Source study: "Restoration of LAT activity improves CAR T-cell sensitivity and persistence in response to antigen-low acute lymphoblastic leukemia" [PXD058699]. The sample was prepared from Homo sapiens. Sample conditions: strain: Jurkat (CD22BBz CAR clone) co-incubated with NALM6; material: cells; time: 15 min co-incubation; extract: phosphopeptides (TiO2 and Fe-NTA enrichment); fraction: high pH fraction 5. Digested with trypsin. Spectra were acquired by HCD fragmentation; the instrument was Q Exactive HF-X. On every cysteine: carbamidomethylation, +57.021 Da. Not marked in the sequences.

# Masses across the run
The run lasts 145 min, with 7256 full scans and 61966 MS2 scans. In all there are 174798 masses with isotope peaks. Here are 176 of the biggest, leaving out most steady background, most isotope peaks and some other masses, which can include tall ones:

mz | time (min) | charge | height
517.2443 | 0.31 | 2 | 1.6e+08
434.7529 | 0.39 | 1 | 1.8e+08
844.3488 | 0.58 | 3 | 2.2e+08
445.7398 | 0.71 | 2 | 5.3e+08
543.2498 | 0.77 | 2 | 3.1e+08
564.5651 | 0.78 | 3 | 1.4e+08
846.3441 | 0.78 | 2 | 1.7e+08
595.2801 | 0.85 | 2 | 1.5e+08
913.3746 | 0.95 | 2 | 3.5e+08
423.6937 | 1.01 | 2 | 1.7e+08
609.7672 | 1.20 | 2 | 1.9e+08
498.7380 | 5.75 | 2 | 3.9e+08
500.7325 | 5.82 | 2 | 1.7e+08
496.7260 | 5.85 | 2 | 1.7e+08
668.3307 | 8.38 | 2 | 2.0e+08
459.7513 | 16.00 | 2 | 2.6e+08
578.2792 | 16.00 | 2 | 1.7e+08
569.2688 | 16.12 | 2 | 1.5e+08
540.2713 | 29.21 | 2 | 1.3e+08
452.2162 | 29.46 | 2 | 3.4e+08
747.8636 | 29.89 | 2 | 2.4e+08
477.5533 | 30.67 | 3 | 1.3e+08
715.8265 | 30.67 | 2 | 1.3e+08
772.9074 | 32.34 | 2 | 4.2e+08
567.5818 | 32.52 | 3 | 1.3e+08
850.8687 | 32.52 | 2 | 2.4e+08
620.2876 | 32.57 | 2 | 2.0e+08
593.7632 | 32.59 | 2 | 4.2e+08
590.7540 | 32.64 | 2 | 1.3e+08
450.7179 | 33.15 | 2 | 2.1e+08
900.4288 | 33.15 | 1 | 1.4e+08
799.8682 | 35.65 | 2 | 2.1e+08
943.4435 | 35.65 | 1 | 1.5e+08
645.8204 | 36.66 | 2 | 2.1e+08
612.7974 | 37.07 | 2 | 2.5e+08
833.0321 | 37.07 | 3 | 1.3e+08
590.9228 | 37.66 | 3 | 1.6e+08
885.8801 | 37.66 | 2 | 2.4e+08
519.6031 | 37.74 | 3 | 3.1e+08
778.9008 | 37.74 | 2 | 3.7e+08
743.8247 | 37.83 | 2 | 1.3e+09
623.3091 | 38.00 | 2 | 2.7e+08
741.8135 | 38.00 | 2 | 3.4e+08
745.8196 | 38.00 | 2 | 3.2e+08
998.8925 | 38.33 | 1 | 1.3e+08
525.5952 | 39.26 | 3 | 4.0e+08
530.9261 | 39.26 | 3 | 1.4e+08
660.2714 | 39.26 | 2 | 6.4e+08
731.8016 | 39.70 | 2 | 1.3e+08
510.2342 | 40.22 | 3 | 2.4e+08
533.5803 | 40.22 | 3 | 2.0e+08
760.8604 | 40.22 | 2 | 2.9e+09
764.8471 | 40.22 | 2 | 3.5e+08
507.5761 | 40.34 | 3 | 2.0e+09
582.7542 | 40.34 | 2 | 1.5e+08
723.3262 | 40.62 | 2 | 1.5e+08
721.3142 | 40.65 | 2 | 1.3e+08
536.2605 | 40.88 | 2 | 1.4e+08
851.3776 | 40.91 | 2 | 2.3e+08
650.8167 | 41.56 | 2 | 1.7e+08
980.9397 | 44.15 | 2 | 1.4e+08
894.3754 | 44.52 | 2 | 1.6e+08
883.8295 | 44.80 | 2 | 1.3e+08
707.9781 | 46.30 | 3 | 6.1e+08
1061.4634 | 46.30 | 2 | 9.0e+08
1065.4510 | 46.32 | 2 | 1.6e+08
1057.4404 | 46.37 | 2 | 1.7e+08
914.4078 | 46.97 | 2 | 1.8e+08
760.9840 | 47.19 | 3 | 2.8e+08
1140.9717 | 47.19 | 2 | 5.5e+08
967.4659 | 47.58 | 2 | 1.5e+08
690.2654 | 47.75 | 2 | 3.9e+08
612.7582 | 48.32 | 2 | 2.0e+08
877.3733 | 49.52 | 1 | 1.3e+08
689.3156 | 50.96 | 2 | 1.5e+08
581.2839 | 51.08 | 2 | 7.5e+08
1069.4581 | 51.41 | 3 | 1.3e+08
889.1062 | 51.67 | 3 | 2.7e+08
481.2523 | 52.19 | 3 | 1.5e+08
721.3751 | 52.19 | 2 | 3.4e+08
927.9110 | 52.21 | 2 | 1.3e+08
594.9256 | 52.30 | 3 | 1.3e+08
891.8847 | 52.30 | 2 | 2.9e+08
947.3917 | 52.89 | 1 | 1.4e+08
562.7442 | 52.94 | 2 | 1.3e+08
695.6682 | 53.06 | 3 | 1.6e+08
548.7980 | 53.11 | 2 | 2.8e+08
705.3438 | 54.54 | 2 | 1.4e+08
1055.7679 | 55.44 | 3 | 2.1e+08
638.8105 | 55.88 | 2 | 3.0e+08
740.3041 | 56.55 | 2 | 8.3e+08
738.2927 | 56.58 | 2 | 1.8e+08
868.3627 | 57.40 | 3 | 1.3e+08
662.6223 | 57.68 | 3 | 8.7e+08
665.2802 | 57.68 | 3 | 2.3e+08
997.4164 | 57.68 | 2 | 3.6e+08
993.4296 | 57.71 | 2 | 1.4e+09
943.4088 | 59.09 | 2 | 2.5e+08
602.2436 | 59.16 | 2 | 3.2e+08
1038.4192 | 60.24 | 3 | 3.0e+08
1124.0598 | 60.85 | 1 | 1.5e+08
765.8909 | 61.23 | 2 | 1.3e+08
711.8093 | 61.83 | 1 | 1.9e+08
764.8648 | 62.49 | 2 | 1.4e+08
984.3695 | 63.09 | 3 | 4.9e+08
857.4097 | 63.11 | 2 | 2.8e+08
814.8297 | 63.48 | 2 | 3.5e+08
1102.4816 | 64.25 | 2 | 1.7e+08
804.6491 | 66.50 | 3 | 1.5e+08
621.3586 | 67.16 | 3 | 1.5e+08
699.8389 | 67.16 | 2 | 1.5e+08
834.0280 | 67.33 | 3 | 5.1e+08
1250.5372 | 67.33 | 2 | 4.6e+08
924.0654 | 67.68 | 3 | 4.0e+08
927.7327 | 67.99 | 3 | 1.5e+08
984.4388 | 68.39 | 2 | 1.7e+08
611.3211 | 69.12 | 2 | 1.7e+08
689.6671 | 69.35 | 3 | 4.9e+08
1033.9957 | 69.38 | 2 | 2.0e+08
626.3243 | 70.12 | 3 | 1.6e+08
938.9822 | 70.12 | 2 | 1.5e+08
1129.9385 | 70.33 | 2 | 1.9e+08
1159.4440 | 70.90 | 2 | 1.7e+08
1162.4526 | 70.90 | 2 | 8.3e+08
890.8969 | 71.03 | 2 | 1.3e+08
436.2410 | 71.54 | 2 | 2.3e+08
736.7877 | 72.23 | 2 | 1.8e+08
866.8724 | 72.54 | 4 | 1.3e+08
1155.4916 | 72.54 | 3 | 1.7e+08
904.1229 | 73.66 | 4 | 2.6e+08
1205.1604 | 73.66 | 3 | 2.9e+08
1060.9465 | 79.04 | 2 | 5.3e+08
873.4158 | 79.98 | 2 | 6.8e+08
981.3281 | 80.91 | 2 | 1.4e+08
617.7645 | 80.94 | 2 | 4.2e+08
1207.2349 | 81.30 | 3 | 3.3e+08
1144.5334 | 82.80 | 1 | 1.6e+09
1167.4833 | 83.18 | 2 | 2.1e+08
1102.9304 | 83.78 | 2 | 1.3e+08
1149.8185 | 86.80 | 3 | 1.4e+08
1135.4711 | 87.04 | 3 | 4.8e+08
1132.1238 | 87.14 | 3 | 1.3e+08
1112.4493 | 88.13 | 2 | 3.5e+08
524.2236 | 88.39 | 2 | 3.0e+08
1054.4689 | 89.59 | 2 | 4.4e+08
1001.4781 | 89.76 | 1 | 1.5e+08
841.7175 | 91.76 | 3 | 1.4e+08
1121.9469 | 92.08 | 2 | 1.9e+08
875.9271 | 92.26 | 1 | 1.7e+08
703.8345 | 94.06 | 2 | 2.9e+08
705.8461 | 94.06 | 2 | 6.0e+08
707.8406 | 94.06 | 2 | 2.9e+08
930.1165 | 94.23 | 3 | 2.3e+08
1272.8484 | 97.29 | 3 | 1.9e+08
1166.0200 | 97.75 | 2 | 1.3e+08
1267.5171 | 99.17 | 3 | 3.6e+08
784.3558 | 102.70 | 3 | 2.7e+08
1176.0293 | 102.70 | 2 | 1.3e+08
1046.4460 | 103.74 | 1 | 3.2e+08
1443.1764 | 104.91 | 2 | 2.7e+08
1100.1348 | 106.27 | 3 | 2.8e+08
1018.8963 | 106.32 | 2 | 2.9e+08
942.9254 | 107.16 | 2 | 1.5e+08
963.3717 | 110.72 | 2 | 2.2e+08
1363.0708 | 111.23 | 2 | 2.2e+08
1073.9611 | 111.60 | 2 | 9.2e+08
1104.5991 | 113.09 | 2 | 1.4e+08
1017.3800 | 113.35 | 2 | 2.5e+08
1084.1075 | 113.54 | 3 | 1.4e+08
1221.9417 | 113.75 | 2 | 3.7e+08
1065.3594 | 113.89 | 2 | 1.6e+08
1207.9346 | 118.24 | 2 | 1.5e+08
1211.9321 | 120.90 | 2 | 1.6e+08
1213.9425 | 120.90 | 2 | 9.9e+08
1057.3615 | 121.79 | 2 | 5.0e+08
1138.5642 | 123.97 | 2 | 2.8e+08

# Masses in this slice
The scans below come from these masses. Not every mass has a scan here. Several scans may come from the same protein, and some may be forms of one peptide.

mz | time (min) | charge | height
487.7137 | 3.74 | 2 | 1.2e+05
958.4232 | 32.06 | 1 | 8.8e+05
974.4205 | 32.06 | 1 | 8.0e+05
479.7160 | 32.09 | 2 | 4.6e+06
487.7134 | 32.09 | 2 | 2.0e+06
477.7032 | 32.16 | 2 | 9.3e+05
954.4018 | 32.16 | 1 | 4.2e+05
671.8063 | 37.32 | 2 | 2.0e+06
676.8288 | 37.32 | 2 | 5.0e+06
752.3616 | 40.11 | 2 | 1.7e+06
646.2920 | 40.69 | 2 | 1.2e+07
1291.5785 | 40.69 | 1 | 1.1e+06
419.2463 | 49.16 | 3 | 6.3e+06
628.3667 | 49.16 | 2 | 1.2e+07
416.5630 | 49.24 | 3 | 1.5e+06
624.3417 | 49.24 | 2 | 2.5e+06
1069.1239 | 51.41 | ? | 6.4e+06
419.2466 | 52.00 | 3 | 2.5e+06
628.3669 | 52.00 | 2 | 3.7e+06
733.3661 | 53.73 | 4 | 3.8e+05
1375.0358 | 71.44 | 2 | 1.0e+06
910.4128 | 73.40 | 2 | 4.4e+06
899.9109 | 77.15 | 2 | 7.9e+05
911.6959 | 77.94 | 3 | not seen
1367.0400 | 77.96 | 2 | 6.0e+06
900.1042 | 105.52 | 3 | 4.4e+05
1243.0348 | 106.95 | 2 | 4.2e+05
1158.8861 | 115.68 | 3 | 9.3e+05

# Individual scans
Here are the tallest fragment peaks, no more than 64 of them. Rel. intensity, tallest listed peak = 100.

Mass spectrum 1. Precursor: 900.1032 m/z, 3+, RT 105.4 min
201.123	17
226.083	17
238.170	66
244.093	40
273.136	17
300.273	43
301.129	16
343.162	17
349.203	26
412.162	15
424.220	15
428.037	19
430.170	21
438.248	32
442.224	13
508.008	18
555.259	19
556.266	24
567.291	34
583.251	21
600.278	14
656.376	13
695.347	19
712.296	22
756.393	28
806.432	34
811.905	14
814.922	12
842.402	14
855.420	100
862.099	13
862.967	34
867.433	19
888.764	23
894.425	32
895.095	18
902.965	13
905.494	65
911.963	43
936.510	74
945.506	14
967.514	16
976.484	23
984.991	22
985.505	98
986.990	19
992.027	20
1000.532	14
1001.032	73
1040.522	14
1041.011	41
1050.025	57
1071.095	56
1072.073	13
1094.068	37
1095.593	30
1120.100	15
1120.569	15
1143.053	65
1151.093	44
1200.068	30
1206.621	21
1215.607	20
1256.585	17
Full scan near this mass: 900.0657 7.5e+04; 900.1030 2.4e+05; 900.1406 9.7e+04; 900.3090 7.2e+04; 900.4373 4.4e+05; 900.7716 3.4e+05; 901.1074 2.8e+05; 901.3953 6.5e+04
First choice: GIENWEFISSTTVR(+6)S(ph)PLQEAESK(+4), 0.65 / GIENWEFISS(ph)TTVR(+6)SPLQEAESK(+4), 0.15 / GIENWEFISSTT(ph)VR(+6)SPLQEAESK(+4), 0.10 / GIENWEFISST(ph)TVR(+6)SPLQEAESK(+4), 0.05
The doubt is over which residue is modified.
Protein: Centrosome-associated protein ALMS1 (ALMS1, Q8TCU4)
Explained peaks (best match): y2+ at 238.170; y4+ at 438.248; y5+ at 567.291; y6+ at 695.347; y8+ at 905.494; y14++ at 811.905; y15++ at 855.420; y16++ at 911.963; y17++ at 985.505; y18++ at 1050.025; y19++ at 1143.053; y20++ at 1200.068; b5+ at 600.278; y3-H2O+ at 349.203; y15-H3PO4++ at 806.432; y16-H3PO4++ at 862.967; y16-H2O++ at 902.965; y17-H3PO4++ at 936.510; y17-H2O++ at 976.484; y18-H3PO4++ at 1001.032; y18-H2O++ at 1041.011; y19-H3PO4++ at 1094.068; y20-H3PO4++ at 1151.093; y21-H3PO4++ at 1215.607; b5-NH3+ at 583.251; b6-NH3+ at 712.296; precursor-H3PO4+++ at 867.433; precursor-NH3+++ at 894.425; int(IS) at 201.123; int(EN-H2O) at 226.083; int(EN) at 244.093; int(NW-CO) at 273.136; int(NW) at 301.129; int(ENW-H2O) at 412.162; int(ENW) at 430.170

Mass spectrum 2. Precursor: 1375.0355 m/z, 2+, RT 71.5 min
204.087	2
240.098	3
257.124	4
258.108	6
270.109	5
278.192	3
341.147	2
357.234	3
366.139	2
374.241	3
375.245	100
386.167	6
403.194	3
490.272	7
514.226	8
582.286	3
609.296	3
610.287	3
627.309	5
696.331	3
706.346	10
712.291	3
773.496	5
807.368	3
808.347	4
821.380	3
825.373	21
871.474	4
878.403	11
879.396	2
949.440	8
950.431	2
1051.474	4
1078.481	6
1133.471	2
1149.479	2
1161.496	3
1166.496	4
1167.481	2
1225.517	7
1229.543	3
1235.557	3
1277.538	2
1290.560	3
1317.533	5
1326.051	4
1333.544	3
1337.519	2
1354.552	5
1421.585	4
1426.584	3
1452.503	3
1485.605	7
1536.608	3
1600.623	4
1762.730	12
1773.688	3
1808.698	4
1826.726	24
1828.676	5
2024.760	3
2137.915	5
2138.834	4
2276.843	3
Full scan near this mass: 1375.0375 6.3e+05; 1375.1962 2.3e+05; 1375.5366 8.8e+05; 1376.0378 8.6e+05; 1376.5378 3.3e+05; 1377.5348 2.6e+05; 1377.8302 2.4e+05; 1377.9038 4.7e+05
First choice: AGEQQLS(ph)EPEDMEM(ox)EAGDTDDPPR(+6), 0.99
Protein: Ubiquitin carboxyl-terminal hydrolase 7 (USP7, Q93009)
Explained peaks: y2+ at 278.192; y3+ at 375.245; y4+ at 490.272; y6+ at 706.346; y7+ at 821.380; y8+ at 878.403; y9+ at 949.440; y10+ at 1078.481; y11+ at 1225.517; y12+ at 1354.552; y13+ at 1485.605; y14+ at 1600.623; y16+ at 1826.726; b3+ at 258.108; b4+ at 386.167; b5+ at 514.226; b6+ at 627.309; y3-H2O+ at 357.234; y12-CH4SO+ at 1290.560; y12-NH3+ at 1337.519; y16-CH4SO+ at 1762.730; y16-H2O+ at 1808.698; y18-H3PO4+ at 2024.760; y20-H3PO4++ at 1133.471; b3-H2O+ at 240.098; b6-H2O+ at 609.296; b6-NH3+ at 610.287; b7-H3PO4+ at 696.331; b8-H3PO4+ at 825.373; b10-H3PO4+ at 1051.474; b11-H3PO4+ at 1166.496; b13-H3PO4+ at 1426.584; b16-H3PO4+ at 1773.688; b21-H3PO4+ at 2276.843; precursor-H3PO4++ at 1326.051; int(QQ) at 257.124

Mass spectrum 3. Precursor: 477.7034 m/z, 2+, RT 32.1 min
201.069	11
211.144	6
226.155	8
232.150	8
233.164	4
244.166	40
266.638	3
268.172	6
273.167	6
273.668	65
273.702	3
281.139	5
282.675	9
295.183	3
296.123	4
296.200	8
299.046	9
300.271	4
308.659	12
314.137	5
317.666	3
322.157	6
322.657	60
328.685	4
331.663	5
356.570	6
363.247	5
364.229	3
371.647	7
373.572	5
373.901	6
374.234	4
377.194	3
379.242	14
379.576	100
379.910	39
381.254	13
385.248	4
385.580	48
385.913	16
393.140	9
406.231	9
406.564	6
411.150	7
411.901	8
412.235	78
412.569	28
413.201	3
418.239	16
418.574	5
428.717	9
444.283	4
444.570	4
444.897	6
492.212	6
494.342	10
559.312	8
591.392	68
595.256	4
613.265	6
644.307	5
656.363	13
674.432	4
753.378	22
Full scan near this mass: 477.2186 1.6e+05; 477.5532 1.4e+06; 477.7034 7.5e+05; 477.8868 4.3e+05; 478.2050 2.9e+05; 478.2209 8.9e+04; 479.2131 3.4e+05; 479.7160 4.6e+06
First choice: MS(ph)PDTVPK, 0.90
Protein: Centrosome-associated protein ALMS1 (ALMS1, Q8TCU4)
Explained peaks: y2+ at 244.166; y4+ at 444.283; y5+ at 559.312; y6+ at 656.363; y6++ at 328.685; b2+ at 299.046; y2-H2O+ at 226.155; b2-H3PO4+ at 201.069; b6-H3PO4+ at 613.265; precursor-H3PO4++ at 428.717

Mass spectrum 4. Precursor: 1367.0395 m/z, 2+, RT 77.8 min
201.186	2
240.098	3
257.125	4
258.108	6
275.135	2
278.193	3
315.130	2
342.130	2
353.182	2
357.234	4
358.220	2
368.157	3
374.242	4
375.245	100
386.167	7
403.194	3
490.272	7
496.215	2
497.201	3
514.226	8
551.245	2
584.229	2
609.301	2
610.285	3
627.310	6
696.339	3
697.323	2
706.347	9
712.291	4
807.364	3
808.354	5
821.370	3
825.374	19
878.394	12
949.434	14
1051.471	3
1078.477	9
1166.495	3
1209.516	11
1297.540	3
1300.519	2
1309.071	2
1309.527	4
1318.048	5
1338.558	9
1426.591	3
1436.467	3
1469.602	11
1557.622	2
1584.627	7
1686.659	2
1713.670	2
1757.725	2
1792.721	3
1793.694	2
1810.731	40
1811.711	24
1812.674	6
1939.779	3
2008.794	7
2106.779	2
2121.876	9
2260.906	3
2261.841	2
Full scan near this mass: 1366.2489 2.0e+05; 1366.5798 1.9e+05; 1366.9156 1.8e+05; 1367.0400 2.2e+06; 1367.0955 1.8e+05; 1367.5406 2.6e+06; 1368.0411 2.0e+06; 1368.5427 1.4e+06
Compared with scan 2, this peptide measures about 15.99 Da lighter. Shared peaks include that scan's y2+, y3+, y4+, y6+, y7+, y8+, y9+ and y10+. Shifted by that mass: that scan's y11+ to 1209.516, y12+ to 1338.558, y13+ to 1469.602, y14+ to 1584.627, y16+ to 1810.731.
First choice: AGEQQLS(ph)EPEDMEMEAGDTDDPPR(+6), 0.99
Protein: Ubiquitin carboxyl-terminal hydrolase 7 (USP7, Q93009)
Explained peaks: y2+ at 278.193; y3+ at 375.245; y4+ at 490.272; y6+ at 706.347; y7+ at 821.370; y8+ at 878.394; y9+ at 949.434; y10+ at 1078.477; y11+ at 1209.516; y12+ at 1338.558; y13+ at 1469.602; y14+ at 1584.627; y15+ at 1713.670; y16+ at 1810.731; y17+ at 1939.779; y18+ at 2106.779; b3+ at 258.108; b4+ at 386.167; b5+ at 514.226; b6+ at 627.310; y3-H2O+ at 357.234; y3-NH3+ at 358.220; y16-H2O+ at 1792.721; y16-NH3+ at 1793.694; y18-H3PO4+ at 2008.794; y19-H3PO4+ at 2121.876; b3-H2O+ at 240.098; b4-H2O+ at 368.157; b5-H2O+ at 496.215; b5-NH3+ at 497.201; b6-H2O+ at 609.301; b6-NH3+ at 610.285; b7-H3PO4+ at 696.339; b8-H3PO4+ at 825.374; b10-H3PO4+ at 1051.471; b11-H3PO4+ at 1166.495; b12-H3PO4+ at 1297.540; b13-H3PO4+ at 1426.591; b14-H3PO4+ at 1557.622; b15-H3PO4+ at 1686.659; precursor-H3PO4++ at 1318.048; int(QQ) at 257.125; int(GEQ) at 315.130; int(PED) at 342.130

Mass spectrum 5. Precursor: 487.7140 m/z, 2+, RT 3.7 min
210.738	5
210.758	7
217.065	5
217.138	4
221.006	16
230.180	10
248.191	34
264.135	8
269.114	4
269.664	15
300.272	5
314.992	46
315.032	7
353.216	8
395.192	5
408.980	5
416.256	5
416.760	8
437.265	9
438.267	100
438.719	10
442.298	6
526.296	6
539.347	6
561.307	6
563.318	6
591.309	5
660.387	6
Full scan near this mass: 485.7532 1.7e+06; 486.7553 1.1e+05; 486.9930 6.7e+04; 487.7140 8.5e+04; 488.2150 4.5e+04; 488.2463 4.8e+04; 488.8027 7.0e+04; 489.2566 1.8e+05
First choice: M(ox)S(ph)PDTVPK(+4), 0.65 / another sequence or form, 0.35
Protein: Centrosome-associated protein ALMS1 (ALMS1, Q8TCU4), if the peptide is right
Explained peaks: y2+ at 248.191; y6+ at 660.387; y2-H2O+ at 230.180; b2-H3PO4+ at 217.065; precursor-H3PO4++ at 438.719

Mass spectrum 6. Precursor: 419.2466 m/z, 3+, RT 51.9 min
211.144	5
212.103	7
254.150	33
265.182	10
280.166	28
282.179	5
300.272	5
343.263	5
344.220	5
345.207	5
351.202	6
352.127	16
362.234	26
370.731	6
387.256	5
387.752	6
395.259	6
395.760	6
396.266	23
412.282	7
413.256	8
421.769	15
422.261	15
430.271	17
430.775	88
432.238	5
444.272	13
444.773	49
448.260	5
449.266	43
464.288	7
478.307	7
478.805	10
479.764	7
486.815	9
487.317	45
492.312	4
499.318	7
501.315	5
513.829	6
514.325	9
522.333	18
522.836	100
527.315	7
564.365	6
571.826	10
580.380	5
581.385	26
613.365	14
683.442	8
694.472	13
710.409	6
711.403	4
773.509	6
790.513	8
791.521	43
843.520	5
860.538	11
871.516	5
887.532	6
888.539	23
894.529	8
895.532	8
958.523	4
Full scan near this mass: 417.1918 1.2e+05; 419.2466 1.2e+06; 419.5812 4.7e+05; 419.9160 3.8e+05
First choice: IAIS(ph)PLK(+4)SPNK(+4), 0.99
Protein: Protein lin-54 homolog (LIN54, Q6MZP7)
Explained peaks: y2+ at 265.182; y3+ at 362.234; y4+ at 449.266; y5+ at 581.385; y6+ at 694.472; y7+ at 791.521; y7++ at 396.266; y8+ at 958.523; y8++ at 479.764; y10++ at 571.826; y3-NH3+ at 345.207; y4-NH3+ at 432.238; y5-NH3+ at 564.365; y7-H2O+ at 773.509; y7-H2O++ at 387.256; y7-NH3++ at 387.752; y8-H3PO4+ at 860.538; y8-H3PO4++ at 430.775; y9-H3PO4++ at 487.317; y10-H3PO4++ at 522.836; b5-H3PO4+ at 464.288; int(PL) at 211.144; int(PN) at 212.103; int(PLK(+4)) at 343.263; int(AIS(ph)) at 352.127

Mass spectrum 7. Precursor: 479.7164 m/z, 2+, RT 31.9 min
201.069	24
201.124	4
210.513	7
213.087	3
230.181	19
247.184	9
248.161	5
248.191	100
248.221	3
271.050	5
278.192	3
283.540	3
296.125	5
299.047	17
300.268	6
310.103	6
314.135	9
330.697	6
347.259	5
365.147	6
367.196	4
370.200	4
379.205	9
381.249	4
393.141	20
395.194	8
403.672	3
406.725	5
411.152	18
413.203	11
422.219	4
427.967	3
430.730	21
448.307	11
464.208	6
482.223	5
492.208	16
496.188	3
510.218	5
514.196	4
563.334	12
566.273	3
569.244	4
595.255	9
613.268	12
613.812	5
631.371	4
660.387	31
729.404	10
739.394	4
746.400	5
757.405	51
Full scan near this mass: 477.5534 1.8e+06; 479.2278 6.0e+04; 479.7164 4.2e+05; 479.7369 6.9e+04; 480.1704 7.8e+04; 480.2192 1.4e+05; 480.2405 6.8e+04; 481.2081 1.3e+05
Against scan 3, the neutral mass is about 4.03 Da heavier. The peaks in common include that scan's b2+. Moved by the same mass, divided by the ion's charge: that scan's y2+ to 248.191, y4+ to 448.307, y5+ to 563.334, y6+ to 660.387, y6++ to 330.697.
First choice: MS(ph)PDTVPK(+4), 0.99
Protein: Centrosome-associated protein ALMS1 (ALMS1, Q8TCU4)
Explained peaks: y2+ at 248.191; y3+ at 347.259; y4+ at 448.307; y5+ at 563.334; y6+ at 660.387; y6++ at 330.697; b2+ at 299.047; y2-H2O+ at 230.181; y7-H3PO4+ at 729.404; b2-H3PO4+ at 201.069; b5-H3PO4+ at 514.196; b6-H3PO4+ at 613.268; a2+ at 271.050; precursor-H3PO4++ at 430.730; int(TV) at 201.124; int(PD) at 213.087; int(PDT-H2O) at 296.125; int(PDT) at 314.135; int(PDTV) at 413.203

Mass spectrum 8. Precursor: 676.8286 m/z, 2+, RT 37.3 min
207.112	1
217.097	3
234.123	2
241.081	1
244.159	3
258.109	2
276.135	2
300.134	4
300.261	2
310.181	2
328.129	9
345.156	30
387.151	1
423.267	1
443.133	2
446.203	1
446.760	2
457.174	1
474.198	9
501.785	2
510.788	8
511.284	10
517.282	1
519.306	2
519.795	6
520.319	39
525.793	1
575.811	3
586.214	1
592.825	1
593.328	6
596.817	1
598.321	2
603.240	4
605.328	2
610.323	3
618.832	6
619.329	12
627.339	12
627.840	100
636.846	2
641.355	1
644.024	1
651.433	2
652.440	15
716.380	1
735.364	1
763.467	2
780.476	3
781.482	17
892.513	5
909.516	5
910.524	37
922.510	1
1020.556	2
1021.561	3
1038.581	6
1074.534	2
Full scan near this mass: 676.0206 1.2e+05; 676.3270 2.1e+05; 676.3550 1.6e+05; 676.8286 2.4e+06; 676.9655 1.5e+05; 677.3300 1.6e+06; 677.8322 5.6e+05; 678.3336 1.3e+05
First choice: S(ph)FQEEK(+4)PLER(+6), 0.99
Protein: Centrosome-associated protein ALMS1 (ALMS1, Q8TCU4)
Explained peaks: y2+ at 310.181; y3+ at 423.267; y4+ at 520.319; y5+ at 652.440; y6+ at 781.482; y7+ at 910.524; y8+ at 1038.581; y8++ at 519.795; y9++ at 593.328; b3+ at 443.133; y6-H2O+ at 763.467; y7-H2O+ at 892.513; y7-H2O++ at 446.760; y8-NH3+ at 1021.561; y8-H2O++ at 510.788; y8-NH3++ at 511.284; b2-H3PO4+ at 217.097; b3-H3PO4+ at 345.156; b4-H3PO4+ at 474.198; b5-H3PO4+ at 603.240; b6-H3PO4+ at 735.364; b9-H3PO4+ at 1074.534; precursor-H3PO4++ at 627.840; int(QE) at 258.109; int(FQ) at 276.135; int(QEE) at 387.151

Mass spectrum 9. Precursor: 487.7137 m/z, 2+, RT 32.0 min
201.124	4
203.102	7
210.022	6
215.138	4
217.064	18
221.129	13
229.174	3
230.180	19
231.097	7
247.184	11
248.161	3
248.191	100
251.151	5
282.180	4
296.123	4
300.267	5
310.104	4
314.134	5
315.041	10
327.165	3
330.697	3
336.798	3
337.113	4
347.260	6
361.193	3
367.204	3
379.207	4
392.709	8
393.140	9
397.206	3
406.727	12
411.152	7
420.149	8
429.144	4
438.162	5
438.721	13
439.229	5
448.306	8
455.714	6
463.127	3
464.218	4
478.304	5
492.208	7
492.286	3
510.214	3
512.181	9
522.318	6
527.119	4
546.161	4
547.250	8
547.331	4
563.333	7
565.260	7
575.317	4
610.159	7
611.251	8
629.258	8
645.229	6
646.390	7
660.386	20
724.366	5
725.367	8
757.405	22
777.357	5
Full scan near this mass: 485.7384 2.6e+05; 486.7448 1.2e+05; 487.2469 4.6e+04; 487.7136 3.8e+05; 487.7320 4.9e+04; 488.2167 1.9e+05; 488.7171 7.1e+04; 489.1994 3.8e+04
Against scan 7, the neutral mass is about 15.99 Da heavier. Shared peaks include that scan's y2+, y3+, y4+, y5+, y6+ and y6++. Shifted by that mass: scan 7's b2+ to 315.041.
First choice: M(ox)S(ph)PDTVPK(+4), 0.99
Protein: Centrosome-associated protein ALMS1 (ALMS1, Q8TCU4)
Explained peaks: y2+ at 248.191; y3+ at 347.260; y4+ at 448.306; y5+ at 563.333; y6+ at 660.386; y6++ at 330.697; b2+ at 315.041; b4+ at 527.119; y2-H2O+ at 230.180; b2-H3PO4+ at 217.064; b4-H3PO4+ at 429.144; b5-H2O+ at 610.159; b6-H3PO4+ at 629.258; precursor-H3PO4++ at 438.721; precursor-CH4SO++ at 455.714; int(PDT-H2O) at 296.123; int(PDT) at 314.134

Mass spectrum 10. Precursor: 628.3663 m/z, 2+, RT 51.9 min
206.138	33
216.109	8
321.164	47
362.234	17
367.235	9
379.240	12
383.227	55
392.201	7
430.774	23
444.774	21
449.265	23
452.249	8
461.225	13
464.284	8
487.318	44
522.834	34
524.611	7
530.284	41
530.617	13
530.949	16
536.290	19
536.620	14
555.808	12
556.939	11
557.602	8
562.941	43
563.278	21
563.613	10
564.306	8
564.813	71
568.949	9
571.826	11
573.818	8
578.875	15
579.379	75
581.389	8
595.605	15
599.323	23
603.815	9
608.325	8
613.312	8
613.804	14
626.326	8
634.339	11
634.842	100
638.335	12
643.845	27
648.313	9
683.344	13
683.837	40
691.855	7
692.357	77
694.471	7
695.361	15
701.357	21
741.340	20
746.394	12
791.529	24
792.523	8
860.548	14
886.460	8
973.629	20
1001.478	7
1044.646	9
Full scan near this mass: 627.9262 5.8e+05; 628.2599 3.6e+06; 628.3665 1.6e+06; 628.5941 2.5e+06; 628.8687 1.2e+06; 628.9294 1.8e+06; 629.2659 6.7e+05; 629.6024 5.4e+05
The same neutral mass as scan 6, at another charge and at about the same time. Shared peaks include that scan's y3+, y4+, y5+, y6+, y7+ and y10++.
First choice: IAIS(ph)PLK(+4)SPNK(+4), 0.99
Protein: Protein lin-54 homolog (LIN54, Q6MZP7)
Explained peaks: y3+ at 362.234; y4+ at 449.265; y5+ at 581.389; y6+ at 694.471; y7+ at 791.529; y10++ at 571.826; y8-H3PO4+ at 860.548; y8-H3PO4++ at 430.774; y9-H3PO4+ at 973.629; y9-H3PO4++ at 487.318; y10-H3PO4++ at 522.834; b4-H3PO4+ at 367.235; b5-H3PO4+ at 464.284; precursor-H3PO4++ at 579.379

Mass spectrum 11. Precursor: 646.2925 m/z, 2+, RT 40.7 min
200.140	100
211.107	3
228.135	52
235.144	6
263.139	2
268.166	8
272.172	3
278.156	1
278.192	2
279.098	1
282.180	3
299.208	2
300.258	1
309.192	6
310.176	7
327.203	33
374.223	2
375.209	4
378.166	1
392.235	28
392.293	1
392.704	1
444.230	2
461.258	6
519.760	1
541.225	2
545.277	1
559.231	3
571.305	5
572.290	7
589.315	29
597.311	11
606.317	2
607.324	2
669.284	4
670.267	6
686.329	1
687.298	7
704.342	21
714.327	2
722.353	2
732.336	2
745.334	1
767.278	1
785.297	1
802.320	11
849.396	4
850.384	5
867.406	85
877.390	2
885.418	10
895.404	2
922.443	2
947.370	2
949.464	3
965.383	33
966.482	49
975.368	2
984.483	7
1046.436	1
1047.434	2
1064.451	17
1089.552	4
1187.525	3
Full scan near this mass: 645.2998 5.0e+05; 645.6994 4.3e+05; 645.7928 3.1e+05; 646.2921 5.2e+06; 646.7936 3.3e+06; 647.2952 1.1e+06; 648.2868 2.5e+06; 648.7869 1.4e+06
First choice: NLVYDQS(ph)PNR(+6), 0.99
Protein: Nuclear distribution protein nudE homolog 1 (NDE1, Q9NXR1)
Explained peaks: y3+ at 392.235; y4+ at 559.231; y5+ at 687.298; y6+ at 802.320; y7+ at 965.383; y8+ at 1064.451; b2+ at 228.135; b3+ at 327.203; y2-NH3+ at 278.156; y3-H2O+ at 374.223; y3-NH3+ at 375.209; y4-H3PO4+ at 461.258; y4-H2O+ at 541.225; y5-H3PO4+ at 589.315; y5-H2O+ at 669.284; y5-NH3+ at 670.267; y6-H3PO4+ at 704.342; y6-NH3+ at 785.297; y7-H3PO4+ at 867.406; y7-H2O+ at 947.370; y8-H3PO4+ at 966.482; y8-H2O+ at 1046.436; y8-NH3+ at 1047.434; b2-NH3+ at 211.107; b3-H2O+ at 309.192; b3-NH3+ at 310.176; a2+ at 200.140; a3+ at 299.208; int(VY-CO) at 235.144; int(VY) at 263.139; int(YD) at 279.098; int(VYD) at 378.166

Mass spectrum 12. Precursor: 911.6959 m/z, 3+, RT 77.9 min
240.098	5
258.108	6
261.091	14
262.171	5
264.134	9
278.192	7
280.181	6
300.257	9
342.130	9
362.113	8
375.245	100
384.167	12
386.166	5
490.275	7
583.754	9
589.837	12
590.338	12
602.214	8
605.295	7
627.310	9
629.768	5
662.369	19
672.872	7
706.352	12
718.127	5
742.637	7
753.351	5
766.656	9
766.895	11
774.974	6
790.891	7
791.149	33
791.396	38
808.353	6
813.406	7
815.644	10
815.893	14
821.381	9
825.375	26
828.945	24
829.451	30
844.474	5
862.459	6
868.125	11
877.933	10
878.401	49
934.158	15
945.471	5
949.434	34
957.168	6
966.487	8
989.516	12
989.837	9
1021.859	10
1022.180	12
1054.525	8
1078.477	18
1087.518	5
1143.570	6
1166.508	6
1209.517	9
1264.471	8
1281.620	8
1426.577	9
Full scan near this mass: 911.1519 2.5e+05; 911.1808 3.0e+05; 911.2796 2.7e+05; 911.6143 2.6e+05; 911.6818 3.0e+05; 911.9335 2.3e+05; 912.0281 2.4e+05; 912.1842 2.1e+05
The same neutral mass as scan 4, at another charge and at about the same time. Recurring here: scan 4's y3+, y4+, y6+, y7+, y8+, y9+, y10+ and y11+.
First choice: AGEQQLS(ph)EPEDMEMEAGDTDDPPR(+6), 0.99
Protein: Ubiquitin carboxyl-terminal hydrolase 7 (USP7, Q93009)
Explained peaks: y2+ at 278.192; y3+ at 375.245; y4+ at 490.275; y5+ at 605.295; y6+ at 706.352; y7+ at 821.381; y8+ at 878.401; y9+ at 949.434; y10+ at 1078.477; y11+ at 1209.517; b3+ at 258.108; b4+ at 386.166; b6+ at 627.310; b11+ at 1264.471; b3-H2O+ at 240.098; b8-H3PO4+ at 825.375; b11-H3PO4+ at 1166.508; b13-H3PO4+ at 1426.577; int(PED) at 342.130; int(PEDME) at 602.214

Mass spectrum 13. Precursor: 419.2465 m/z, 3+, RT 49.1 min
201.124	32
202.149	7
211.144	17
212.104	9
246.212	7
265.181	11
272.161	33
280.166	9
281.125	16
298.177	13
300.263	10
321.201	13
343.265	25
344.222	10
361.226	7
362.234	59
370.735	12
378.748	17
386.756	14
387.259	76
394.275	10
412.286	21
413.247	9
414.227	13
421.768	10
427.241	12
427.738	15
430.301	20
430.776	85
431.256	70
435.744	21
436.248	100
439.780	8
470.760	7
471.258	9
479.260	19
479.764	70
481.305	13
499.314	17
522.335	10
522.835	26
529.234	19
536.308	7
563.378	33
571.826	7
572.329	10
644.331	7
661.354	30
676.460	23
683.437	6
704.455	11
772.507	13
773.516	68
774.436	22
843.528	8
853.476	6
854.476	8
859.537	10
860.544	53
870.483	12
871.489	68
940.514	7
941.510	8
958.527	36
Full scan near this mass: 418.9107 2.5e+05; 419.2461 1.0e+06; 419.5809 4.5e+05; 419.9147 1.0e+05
Same precursor as scan 6, but 3 min earlier. A modification may sit on another residue here, which would move the fragments between the two sites. Shared peaks include that scan's y2+, y3+, y8+, y8++ and y10++.
First choice: IAISPLK(+4)S(ph)PNK(+4), 0.99
Protein: Protein lin-54 homolog (LIN54, Q6MZP7)
Explained peaks: y2+ at 265.181; y3+ at 362.234; y4+ at 529.234; y5+ at 661.354; y6+ at 774.436; y7+ at 871.489; y7++ at 436.248; y8+ at 958.527; y8++ at 479.764; y9++ at 536.308; y10++ at 571.826; y3-H2O+ at 344.222; y4-H3PO4+ at 431.256; y5-H3PO4+ at 563.378; y5-NH3+ at 644.331; y6-H3PO4+ at 676.460; y7-H3PO4+ at 773.516; y7-H2O+ at 853.476; y7-H3PO4++ at 387.259; y7-H2O++ at 427.241; y7-NH3++ at 427.738; y8-H3PO4+ at 860.544; y8-H2O+ at 940.514; y8-H3PO4++ at 430.776; y8-H2O++ at 470.760; y10-H3PO4++ at 522.835; precursor-H2O+++ at 413.247; int(IS) at 201.124; int(PL) at 211.144; int(PN) at 212.104; int(LK(+4)) at 246.212; int(AIS) at 272.161; int(ISP-H2O) at 280.166; int(ISP) at 298.177; int(PLK(+4)) at 343.265; y10++ iso1 at 572.329; y8-H2O+ iso1 at 941.510

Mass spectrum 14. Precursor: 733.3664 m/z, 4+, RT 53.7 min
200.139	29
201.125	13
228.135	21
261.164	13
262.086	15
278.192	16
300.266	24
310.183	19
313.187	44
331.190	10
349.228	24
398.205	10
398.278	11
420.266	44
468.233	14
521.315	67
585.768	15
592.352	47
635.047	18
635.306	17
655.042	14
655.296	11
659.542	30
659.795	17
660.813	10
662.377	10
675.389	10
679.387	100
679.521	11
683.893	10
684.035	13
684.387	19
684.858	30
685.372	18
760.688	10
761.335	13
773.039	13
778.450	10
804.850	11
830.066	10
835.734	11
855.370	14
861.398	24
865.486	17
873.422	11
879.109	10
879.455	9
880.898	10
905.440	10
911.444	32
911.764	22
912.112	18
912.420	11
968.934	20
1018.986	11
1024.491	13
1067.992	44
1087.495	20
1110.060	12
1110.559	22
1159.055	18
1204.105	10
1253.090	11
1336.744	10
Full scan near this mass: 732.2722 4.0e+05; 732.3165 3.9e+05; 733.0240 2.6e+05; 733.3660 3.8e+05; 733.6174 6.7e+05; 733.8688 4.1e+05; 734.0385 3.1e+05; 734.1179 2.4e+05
First choice: VVNITSPGHDASSR(+6)S(ph)PTTTASVSATAAPR(+6), 0.40 / VVNITSPGHDASSR(+6)SPTTT(ph)ASVSATAAPR(+6), 0.10 / VVNITSPGHDAS(ph)SR(+6)SPTTTASVSATAAPR(+6), 0.10 / VVNITSPGHDASS(ph)R(+6)SPTTTASVSATAAPR(+6), 0.10 / another sequence or form, 0.30
The doubt is over which residue is modified.
Protein: ETS-related transcription factor Elf-2 (ELF2, Q15723), if the peptide is right
Explained peaks (best match): y2+ at 278.192; y3+ at 349.228; y4+ at 420.266; y5+ at 521.315; y5++ at 261.164; y6+ at 592.352; y7+ at 679.387; y8+ at 778.450; y9+ at 865.486; y23++ at 1159.055; y23+++ at 773.039; y25++ at 1253.090; y25+++ at 835.734; y26+++ at 873.422; y27+++ at 911.444; b3+ at 313.187; b26+++ at 861.398; y7-H2O++ at 331.190; y23-H3PO4++ at 1110.060; y25-H3PO4++ at 1204.105; b20-H2O++ at 1024.491; b21-H2O++ at 1067.992; int(NI-CO) at 200.139; int(NI) at 228.135; y23-H3PO4++ iso1 at 1110.559

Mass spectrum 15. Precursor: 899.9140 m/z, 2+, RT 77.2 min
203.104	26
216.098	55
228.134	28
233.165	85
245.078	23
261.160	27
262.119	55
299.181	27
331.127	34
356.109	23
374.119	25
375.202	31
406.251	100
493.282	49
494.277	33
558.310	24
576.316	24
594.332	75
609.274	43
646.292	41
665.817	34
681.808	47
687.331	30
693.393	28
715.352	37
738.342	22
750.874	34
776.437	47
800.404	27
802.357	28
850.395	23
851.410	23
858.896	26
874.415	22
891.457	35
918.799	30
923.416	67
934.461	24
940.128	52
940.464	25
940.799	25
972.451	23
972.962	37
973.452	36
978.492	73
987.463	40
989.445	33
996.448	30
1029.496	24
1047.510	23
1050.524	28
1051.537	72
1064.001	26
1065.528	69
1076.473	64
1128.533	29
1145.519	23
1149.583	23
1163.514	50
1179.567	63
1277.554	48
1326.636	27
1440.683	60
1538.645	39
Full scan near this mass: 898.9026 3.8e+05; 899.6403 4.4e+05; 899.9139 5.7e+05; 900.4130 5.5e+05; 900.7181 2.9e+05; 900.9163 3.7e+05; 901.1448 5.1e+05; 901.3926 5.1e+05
First choice: LFGGFNSSDT(ph)VTSPQR(+6), 0.85 / another sequence or form, 0.15
Protein: Proto-oncogene tyrosine-protein kinase Src (SRC, P12931)
Explained peaks: y3+ at 406.251; y4+ at 493.282; y5+ at 594.332; y6+ at 693.393; y7+ at 874.415; y8+ at 989.445; y9+ at 1076.473; y10+ at 1163.514; y11+ at 1277.554; y14+ at 1538.645; b2+ at 261.160; b4+ at 375.202; y5-H2O+ at 576.316; y7-H3PO4+ at 776.437; y8-H3PO4+ at 891.457; y9-H3PO4+ at 978.492; y10-H3PO4+ at 1065.528; y11-H3PO4+ at 1179.567; y12-H3PO4+ at 1326.636; y14-H3PO4+ at 1440.683; a2+ at 233.165; int(FN) at 262.119

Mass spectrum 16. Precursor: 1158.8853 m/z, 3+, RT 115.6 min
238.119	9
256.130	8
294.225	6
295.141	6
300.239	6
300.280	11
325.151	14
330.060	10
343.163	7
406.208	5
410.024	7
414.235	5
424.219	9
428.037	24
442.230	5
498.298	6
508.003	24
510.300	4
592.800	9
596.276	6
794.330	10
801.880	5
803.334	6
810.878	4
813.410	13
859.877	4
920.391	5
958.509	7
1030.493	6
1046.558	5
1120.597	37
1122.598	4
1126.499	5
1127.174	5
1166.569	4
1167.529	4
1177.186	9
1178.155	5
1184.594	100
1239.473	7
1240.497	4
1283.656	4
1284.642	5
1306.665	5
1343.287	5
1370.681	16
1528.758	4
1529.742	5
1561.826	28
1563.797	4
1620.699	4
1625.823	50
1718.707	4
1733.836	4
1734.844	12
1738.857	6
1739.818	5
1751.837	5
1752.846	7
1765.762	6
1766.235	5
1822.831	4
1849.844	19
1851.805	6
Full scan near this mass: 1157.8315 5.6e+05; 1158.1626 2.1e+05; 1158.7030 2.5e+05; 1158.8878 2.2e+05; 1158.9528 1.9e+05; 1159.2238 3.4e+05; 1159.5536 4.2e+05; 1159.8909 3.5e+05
First choice: YSVEASS(ph)PGHGSPLSSLLPSASVPESM(ox)TISELR(+6), 0.45 / YSVEASSPGHGS(ph)PLSSLLPSASVPESM(ox)TISELR(+6), 0.25 / YSVEAS(ph)SPGHGSPLSSLLPSASVPESM(ox)TISELR(+6), 0.15 / YS(ph)VEASSPGHGSPLSSLLPSASVPESM(ox)TISELR(+6), 0.05
The doubt is over which residue is modified.
Protein: Sorting nexin-29 (SNX29, Q8TEQ0)
Explained peaks (best match): y2+ at 294.225; y4+ at 510.300; y8+ at 958.509; y10+ at 1184.594; y10++ at 592.800; y11+ at 1283.656; y12+ at 1370.681; y14+ at 1528.758; y15+ at 1625.823; y15++ at 813.410; b12+ at 1239.473; b18+ at 1849.844; y10-CH4SO+ at 1120.597; y10-H2O+ at 1166.569; y15-CH4SO+ at 1561.826; y31-H3PO4++ at 1563.797; b16-H2O++ at 803.334; b17-H2O++ at 859.877; b18-H3PO4+ at 1751.837; int(PSA-H2O) at 238.119; int(PSA) at 256.130; int(PSAS) at 343.163; int(PSASV) at 442.230; b18-H3PO4+ iso1 at 1752.846

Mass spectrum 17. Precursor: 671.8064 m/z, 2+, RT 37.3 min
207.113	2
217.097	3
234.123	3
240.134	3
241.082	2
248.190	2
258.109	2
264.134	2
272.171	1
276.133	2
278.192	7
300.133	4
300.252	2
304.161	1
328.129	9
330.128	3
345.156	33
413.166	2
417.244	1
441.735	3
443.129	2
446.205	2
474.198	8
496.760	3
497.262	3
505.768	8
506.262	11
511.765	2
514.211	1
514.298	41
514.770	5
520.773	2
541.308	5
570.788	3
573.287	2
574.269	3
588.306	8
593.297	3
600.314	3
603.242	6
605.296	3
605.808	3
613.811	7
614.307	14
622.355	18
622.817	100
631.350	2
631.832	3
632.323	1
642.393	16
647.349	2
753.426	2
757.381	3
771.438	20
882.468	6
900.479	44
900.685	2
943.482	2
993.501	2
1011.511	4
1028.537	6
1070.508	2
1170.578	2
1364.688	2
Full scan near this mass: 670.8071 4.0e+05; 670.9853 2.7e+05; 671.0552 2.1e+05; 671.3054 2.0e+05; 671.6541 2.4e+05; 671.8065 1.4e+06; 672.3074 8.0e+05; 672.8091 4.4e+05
Against scan 8, the neutral mass is about 10.04 Da lighter. The peaks in common include scan 8's b3+. Moved by the same mass, divided by the ion's charge: that scan's y5+ to 642.393, y6+ to 771.438, y7+ to 900.479, y8+ to 1028.537, y8++ to 514.770.
First choice: S(ph)FQEEKPLER, 0.99
Protein: Centrosome-associated protein ALMS1 (ALMS1, Q8TCU4)
Explained peaks: y2+ at 304.161; y3+ at 417.244; y4+ at 514.298; y5+ at 642.393; y6+ at 771.438; y7+ at 900.479; y8+ at 1028.537; y8++ at 514.770; y9++ at 588.306; b3+ at 443.129; y6-H2O+ at 753.426; y7-H2O+ at 882.468; y7-H2O++ at 441.735; y8-NH3+ at 1011.511; y8-H2O++ at 505.768; y8-NH3++ at 506.262; b2-H3PO4+ at 217.097; b3-H3PO4+ at 345.156; b4-H3PO4+ at 474.198; b5-H3PO4+ at 603.242; b9-H3PO4+ at 1070.508; precursor-H3PO4++ at 622.817; int(QE) at 258.109; int(FQ) at 276.133

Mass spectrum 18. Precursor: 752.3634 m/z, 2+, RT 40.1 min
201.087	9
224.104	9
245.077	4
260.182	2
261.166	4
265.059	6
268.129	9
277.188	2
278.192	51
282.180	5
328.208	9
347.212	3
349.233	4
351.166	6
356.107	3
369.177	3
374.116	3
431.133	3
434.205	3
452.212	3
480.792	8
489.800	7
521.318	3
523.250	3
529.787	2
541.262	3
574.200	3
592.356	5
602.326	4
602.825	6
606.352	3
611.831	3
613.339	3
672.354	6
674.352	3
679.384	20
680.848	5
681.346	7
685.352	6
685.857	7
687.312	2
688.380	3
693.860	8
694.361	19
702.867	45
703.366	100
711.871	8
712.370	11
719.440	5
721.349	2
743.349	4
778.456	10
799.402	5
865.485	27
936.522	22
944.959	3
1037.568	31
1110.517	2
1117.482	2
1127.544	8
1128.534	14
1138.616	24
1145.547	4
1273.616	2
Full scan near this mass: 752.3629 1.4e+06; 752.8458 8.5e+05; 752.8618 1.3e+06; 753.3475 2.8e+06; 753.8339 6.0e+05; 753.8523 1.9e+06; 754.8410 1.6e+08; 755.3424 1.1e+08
First choice: S(ph)PTTTASVSATAAPR(+6), 0.99
Protein: ETS-related transcription factor Elf-2 (ELF2, Q15723)
Explained peaks: y2+ at 278.192; y3+ at 349.233; y5+ at 521.318; y6+ at 592.356; y7+ at 679.384; y8+ at 778.456; y9+ at 865.485; y10+ at 936.522; y11+ at 1037.568; y12+ at 1138.616; b2+ at 265.059; y2-H2O+ at 260.182; y2-NH3+ at 261.166; b3-H3PO4+ at 268.129; b4-H3PO4+ at 369.177; b6-H3PO4+ at 541.262; precursor-H3PO4++ at 703.366; precursor-H2O++ at 743.349

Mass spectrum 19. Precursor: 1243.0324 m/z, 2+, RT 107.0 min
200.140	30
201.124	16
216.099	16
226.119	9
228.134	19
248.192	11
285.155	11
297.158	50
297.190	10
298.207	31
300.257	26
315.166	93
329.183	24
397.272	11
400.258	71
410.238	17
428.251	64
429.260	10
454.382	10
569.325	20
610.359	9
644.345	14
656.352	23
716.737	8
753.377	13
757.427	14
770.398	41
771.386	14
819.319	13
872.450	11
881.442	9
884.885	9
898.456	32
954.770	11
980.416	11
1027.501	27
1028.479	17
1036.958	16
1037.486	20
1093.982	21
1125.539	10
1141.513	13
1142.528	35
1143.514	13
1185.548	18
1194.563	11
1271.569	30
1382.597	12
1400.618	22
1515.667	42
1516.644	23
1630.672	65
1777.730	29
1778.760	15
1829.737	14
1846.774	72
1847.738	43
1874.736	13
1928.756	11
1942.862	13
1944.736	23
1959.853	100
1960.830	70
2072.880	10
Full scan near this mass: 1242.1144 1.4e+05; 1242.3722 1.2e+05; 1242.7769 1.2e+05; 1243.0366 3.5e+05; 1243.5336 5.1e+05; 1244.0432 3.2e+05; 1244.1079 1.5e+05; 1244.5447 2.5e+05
First choice: VTNIIS(ph)FDDEEDEQNSGDVFK(+4), 0.99
Protein: Sorting nexin-29 (SNX29, Q8TEQ0)
Explained peaks: y2+ at 298.207; y3+ at 397.272; y5+ at 569.325; y6+ at 656.352; y7+ at 770.398; y8+ at 898.456; y9+ at 1027.501; y10+ at 1142.528; y11+ at 1271.569; y12+ at 1400.618; y14+ at 1630.672; y15+ at 1777.730; y16+ at 1944.736; b2+ at 201.124; b3+ at 315.166; b4+ at 428.251; b15+ at 1829.737; y7-NH3+ at 753.377; y8-NH3+ at 881.442; y12-H2O+ at 1382.597; y16-H3PO4+ at 1846.774; y17-H3PO4+ at 1959.853; y17-H3PO4++ at 980.416; y18-H3PO4++ at 1036.958; y19-H3PO4++ at 1093.982; b3-H2O+ at 297.158; b4-H2O+ at 410.238; b6-H3PO4+ at 610.359; b7-H3PO4+ at 757.427; b8-H3PO4+ at 872.450; a4+ at 400.258; int(NI-CO) at 200.140; int(TN) at 216.099; int(NI) at 228.134; int(TNI) at 329.183

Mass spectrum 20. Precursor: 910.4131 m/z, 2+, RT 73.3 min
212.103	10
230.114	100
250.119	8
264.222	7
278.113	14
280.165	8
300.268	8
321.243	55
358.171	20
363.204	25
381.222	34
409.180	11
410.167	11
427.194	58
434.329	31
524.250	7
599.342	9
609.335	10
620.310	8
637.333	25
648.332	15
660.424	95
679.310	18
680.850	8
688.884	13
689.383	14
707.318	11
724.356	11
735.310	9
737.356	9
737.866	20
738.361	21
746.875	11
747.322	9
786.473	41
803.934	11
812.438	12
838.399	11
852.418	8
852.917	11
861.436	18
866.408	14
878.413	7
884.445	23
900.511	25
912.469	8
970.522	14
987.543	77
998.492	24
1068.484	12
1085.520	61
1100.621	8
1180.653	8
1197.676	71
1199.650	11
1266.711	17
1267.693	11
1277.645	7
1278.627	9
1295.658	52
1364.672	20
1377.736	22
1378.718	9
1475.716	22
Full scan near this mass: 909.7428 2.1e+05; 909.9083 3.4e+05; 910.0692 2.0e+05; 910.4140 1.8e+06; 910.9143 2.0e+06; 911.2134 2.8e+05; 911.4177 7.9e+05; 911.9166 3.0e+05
First choice: TQQS(ph)PISNGS(ph)PELGIK(+4), 0.99
Protein: ETS-related transcription factor Elf-2 (ELF2, Q15723)
Explained peaks: y2+ at 264.222; y3+ at 321.243; y4+ at 434.329; y6+ at 660.424; y8+ at 884.445; y9+ at 998.492; y10+ at 1085.520; y12+ at 1295.658; y12++ at 648.332; b2+ at 230.114; b3+ at 358.171; b6+ at 735.310; y8-H3PO4+ at 786.473; y9-H3PO4+ at 900.511; y10-H3PO4+ at 987.543; y10-NH3+ at 1068.484; y11-H3PO4+ at 1100.621; y12-H3PO4+ at 1197.676; y12-H2O+ at 1277.645; y12-NH3+ at 1278.627; y12-H3PO4++ at 599.342; y13-H3PO4+ at 1364.672; y14-H3PO4++ at 746.875; b2-H2O+ at 212.103; b4-H3PO4+ at 427.194; b5-H3PO4+ at 524.250; b6-H3PO4+ at 637.333; a6+ at 707.318

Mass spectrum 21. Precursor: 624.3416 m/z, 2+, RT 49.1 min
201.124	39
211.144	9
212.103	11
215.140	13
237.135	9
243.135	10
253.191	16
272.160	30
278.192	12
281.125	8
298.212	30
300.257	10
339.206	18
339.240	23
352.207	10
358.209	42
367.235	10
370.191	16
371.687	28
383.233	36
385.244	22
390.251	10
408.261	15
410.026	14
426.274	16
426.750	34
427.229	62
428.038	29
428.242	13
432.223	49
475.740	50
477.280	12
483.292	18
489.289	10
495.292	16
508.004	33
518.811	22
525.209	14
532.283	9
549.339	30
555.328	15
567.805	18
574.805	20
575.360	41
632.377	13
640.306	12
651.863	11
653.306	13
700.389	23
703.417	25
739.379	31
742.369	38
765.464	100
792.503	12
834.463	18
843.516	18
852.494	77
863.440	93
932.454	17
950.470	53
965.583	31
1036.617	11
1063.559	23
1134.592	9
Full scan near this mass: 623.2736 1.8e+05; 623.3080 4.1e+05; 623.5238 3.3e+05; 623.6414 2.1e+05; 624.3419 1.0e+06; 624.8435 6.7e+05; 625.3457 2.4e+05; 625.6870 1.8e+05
Relative to scan 13, this peptide measures about 8.05 Da lighter. Shifted by that mass, divided by the ion's charge: that scan's y5+ to 653.306, y7+ to 863.440, y7++ to 432.223, y8+ to 950.470, y8++ to 475.740.
First choice: IAISPLKS(ph)PNK, 0.99
Protein: Protein lin-54 homolog (LIN54, Q6MZP7)
Explained peaks: y3+ at 358.209; y4+ at 525.209; y5+ at 653.306; y7+ at 863.440; y7++ at 432.223; y8+ at 950.470; y8++ at 475.740; y9+ at 1063.559; y9++ at 532.283; y10+ at 1134.592; y10++ at 567.805; b3+ at 298.212; b4+ at 385.244; y4-H3PO4+ at 427.229; y5-H3PO4+ at 555.328; y7-H3PO4+ at 765.464; y7-H3PO4++ at 383.233; y8-H3PO4+ at 852.494; y8-H2O+ at 932.454; y8-H3PO4++ at 426.750; y9-H3PO4+ at 965.583; y9-H3PO4++ at 483.292; y10-H3PO4+ at 1036.617; y10-H3PO4++ at 518.811; b4-H2O+ at 367.235; b8-H3PO4+ at 792.503; precursor-H3PO4++ at 575.360; int(IS) at 201.124; int(PL) at 211.144; int(PN) at 212.103; int(AIS) at 272.160; int(PLK) at 339.240; int(SPLK) at 426.274

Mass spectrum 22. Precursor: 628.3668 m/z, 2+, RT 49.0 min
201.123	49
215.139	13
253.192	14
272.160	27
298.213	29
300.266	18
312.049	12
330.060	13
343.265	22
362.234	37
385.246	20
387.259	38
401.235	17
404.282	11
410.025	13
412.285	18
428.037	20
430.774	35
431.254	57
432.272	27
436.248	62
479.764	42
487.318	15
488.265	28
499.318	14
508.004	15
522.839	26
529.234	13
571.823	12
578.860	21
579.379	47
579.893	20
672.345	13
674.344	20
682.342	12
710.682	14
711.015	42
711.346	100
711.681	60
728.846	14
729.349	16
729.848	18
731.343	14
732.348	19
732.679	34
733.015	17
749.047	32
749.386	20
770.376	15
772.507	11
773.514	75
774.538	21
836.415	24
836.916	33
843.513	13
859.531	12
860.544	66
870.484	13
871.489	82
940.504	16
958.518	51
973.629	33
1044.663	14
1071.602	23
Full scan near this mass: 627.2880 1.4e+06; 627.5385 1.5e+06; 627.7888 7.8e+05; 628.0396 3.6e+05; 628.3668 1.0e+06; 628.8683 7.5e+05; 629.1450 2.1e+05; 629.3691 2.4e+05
Same neutral mass as scan 6, at another charge, but 3 min earlier. A modification may sit on another residue here, which would move the fragments between the two sites. The peaks in common include that scan's y3+, y8+, y8++ and y10++.
First choice: IAISPLK(+4)S(ph)PNK(+4), 0.99
Protein: Protein lin-54 homolog (LIN54, Q6MZP7)
Explained peaks: y3+ at 362.234; y4+ at 529.234; y7+ at 871.489; y7++ at 436.248; y8+ at 958.518; y8++ at 479.764; y9+ at 1071.602; y10++ at 571.823; b3+ at 298.213; b4+ at 385.246; y4-H3PO4+ at 431.254; y7-H3PO4+ at 773.514; y7-H3PO4++ at 387.259; y8-H3PO4+ at 860.544; y8-H2O+ at 940.504; y8-H3PO4++ at 430.774; y9-H3PO4+ at 973.629; y9-H3PO4++ at 487.318; y10-H3PO4+ at 1044.663; y10-H3PO4++ at 522.839; precursor-H3PO4++ at 579.379; int(IS) at 201.123; int(AIS) at 272.160; int(PLK(+4)) at 343.265

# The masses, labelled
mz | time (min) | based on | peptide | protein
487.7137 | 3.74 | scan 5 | M(ox)S(ph)PDTVPK(+4) (uncertain) | ALMS1, if the peptide is right
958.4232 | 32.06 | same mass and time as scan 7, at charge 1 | MS(ph)PDTVPK(+4) | ALMS1
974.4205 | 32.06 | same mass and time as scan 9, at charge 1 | M(ox)S(ph)PDTVPK(+4) | ALMS1
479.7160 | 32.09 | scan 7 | MS(ph)PDTVPK(+4) | ALMS1
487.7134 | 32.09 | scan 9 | M(ox)S(ph)PDTVPK(+4) | ALMS1
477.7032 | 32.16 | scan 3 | MS(ph)PDTVPK | ALMS1
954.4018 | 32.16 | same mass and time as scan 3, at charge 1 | MS(ph)PDTVPK | ALMS1
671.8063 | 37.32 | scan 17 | S(ph)FQEEKPLER | ALMS1
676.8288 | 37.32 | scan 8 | S(ph)FQEEK(+4)PLER(+6) | ALMS1
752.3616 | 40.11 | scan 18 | S(ph)PTTTASVSATAAPR(+6) | ELF2
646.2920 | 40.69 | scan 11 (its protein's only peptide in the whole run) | NLVYDQS(ph)PNR(+6) | NDE1 (rests on one peptide)
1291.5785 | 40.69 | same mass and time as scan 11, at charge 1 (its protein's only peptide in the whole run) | NLVYDQS(ph)PNR(+6) | NDE1 (rests on one peptide)
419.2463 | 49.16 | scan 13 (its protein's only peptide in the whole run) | IAISPLK(+4)S(ph)PNK(+4) | LIN54 (rests on one peptide)
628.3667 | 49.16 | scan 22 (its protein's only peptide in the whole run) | IAISPLK(+4)S(ph)PNK(+4) | LIN54 (rests on one peptide)
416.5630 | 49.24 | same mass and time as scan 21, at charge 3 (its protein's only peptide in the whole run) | IAISPLKS(ph)PNK | LIN54 (rests on one peptide)
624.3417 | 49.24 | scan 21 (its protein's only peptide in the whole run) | IAISPLKS(ph)PNK | LIN54 (rests on one peptide)
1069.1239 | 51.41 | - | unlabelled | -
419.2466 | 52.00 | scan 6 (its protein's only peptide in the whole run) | IAIS(ph)PLK(+4)SPNK(+4) | LIN54 (rests on one peptide)
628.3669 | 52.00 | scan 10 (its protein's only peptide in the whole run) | IAIS(ph)PLK(+4)SPNK(+4) | LIN54 (rests on one peptide)
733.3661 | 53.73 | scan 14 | VVNITSPGHDASSR(+6)S(ph)PTTTASVSATAAPR(+6) (only a guess) | ELF2, if the peptide is right
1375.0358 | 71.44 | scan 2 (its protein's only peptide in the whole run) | AGEQQLS(ph)EPEDMEM(ox)EAGDTDDPPR(+6) | USP7 (rests on one peptide)
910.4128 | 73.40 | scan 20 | TQQS(ph)PISNGS(ph)PELGIK(+4) | ELF2
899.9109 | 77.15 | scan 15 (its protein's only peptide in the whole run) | LFGGFNSSDT(ph)VTSPQR(+6) | SRC (rests on one peptide)
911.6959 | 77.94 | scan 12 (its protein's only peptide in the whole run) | AGEQQLS(ph)EPEDMEMEAGDTDDPPR(+6) | USP7 (rests on one peptide)
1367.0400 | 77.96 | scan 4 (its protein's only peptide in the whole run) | AGEQQLS(ph)EPEDMEMEAGDTDDPPR(+6) | USP7 (rests on one peptide)
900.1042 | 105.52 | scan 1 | GIENWEFISSTTVR(+6)S(ph)PLQEAESK(+4) (site uncertain) | ALMS1
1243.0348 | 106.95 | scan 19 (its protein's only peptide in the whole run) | VTNIIS(ph)FDDEEDEQNSGDVFK(+4) | SNX29 (rests on one peptide)
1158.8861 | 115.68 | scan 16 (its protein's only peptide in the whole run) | YSVEASS(ph)PGHGSPLSSLLPSASVPESM(ox)TISELR(+6) (site uncertain) | SNX29 (rests on one peptide)

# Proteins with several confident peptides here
- Scans 1, 3, 7, 8, 9 and 17: 3 peptides of Centrosome-associated protein ALMS1 (ALMS1, Q8TCU4). These scans cover residues 463-470, 2347-2369 and 2805-2814 of its 4168 residues. Scan 5 may belong here too.
- Scans 16 and 19: 2 peptides of Sorting nexin-29 (SNX29, Q8TEQ0). These scans cover residues 263-283 and 439-471 of its 813 residues.
- Scans 18 and 20: 2 peptides of ETS-related transcription factor Elf-2 (ELF2, Q15723). These scans cover residues 182-197 and 372-386 of its 593 residues. Scan 14 may belong here too.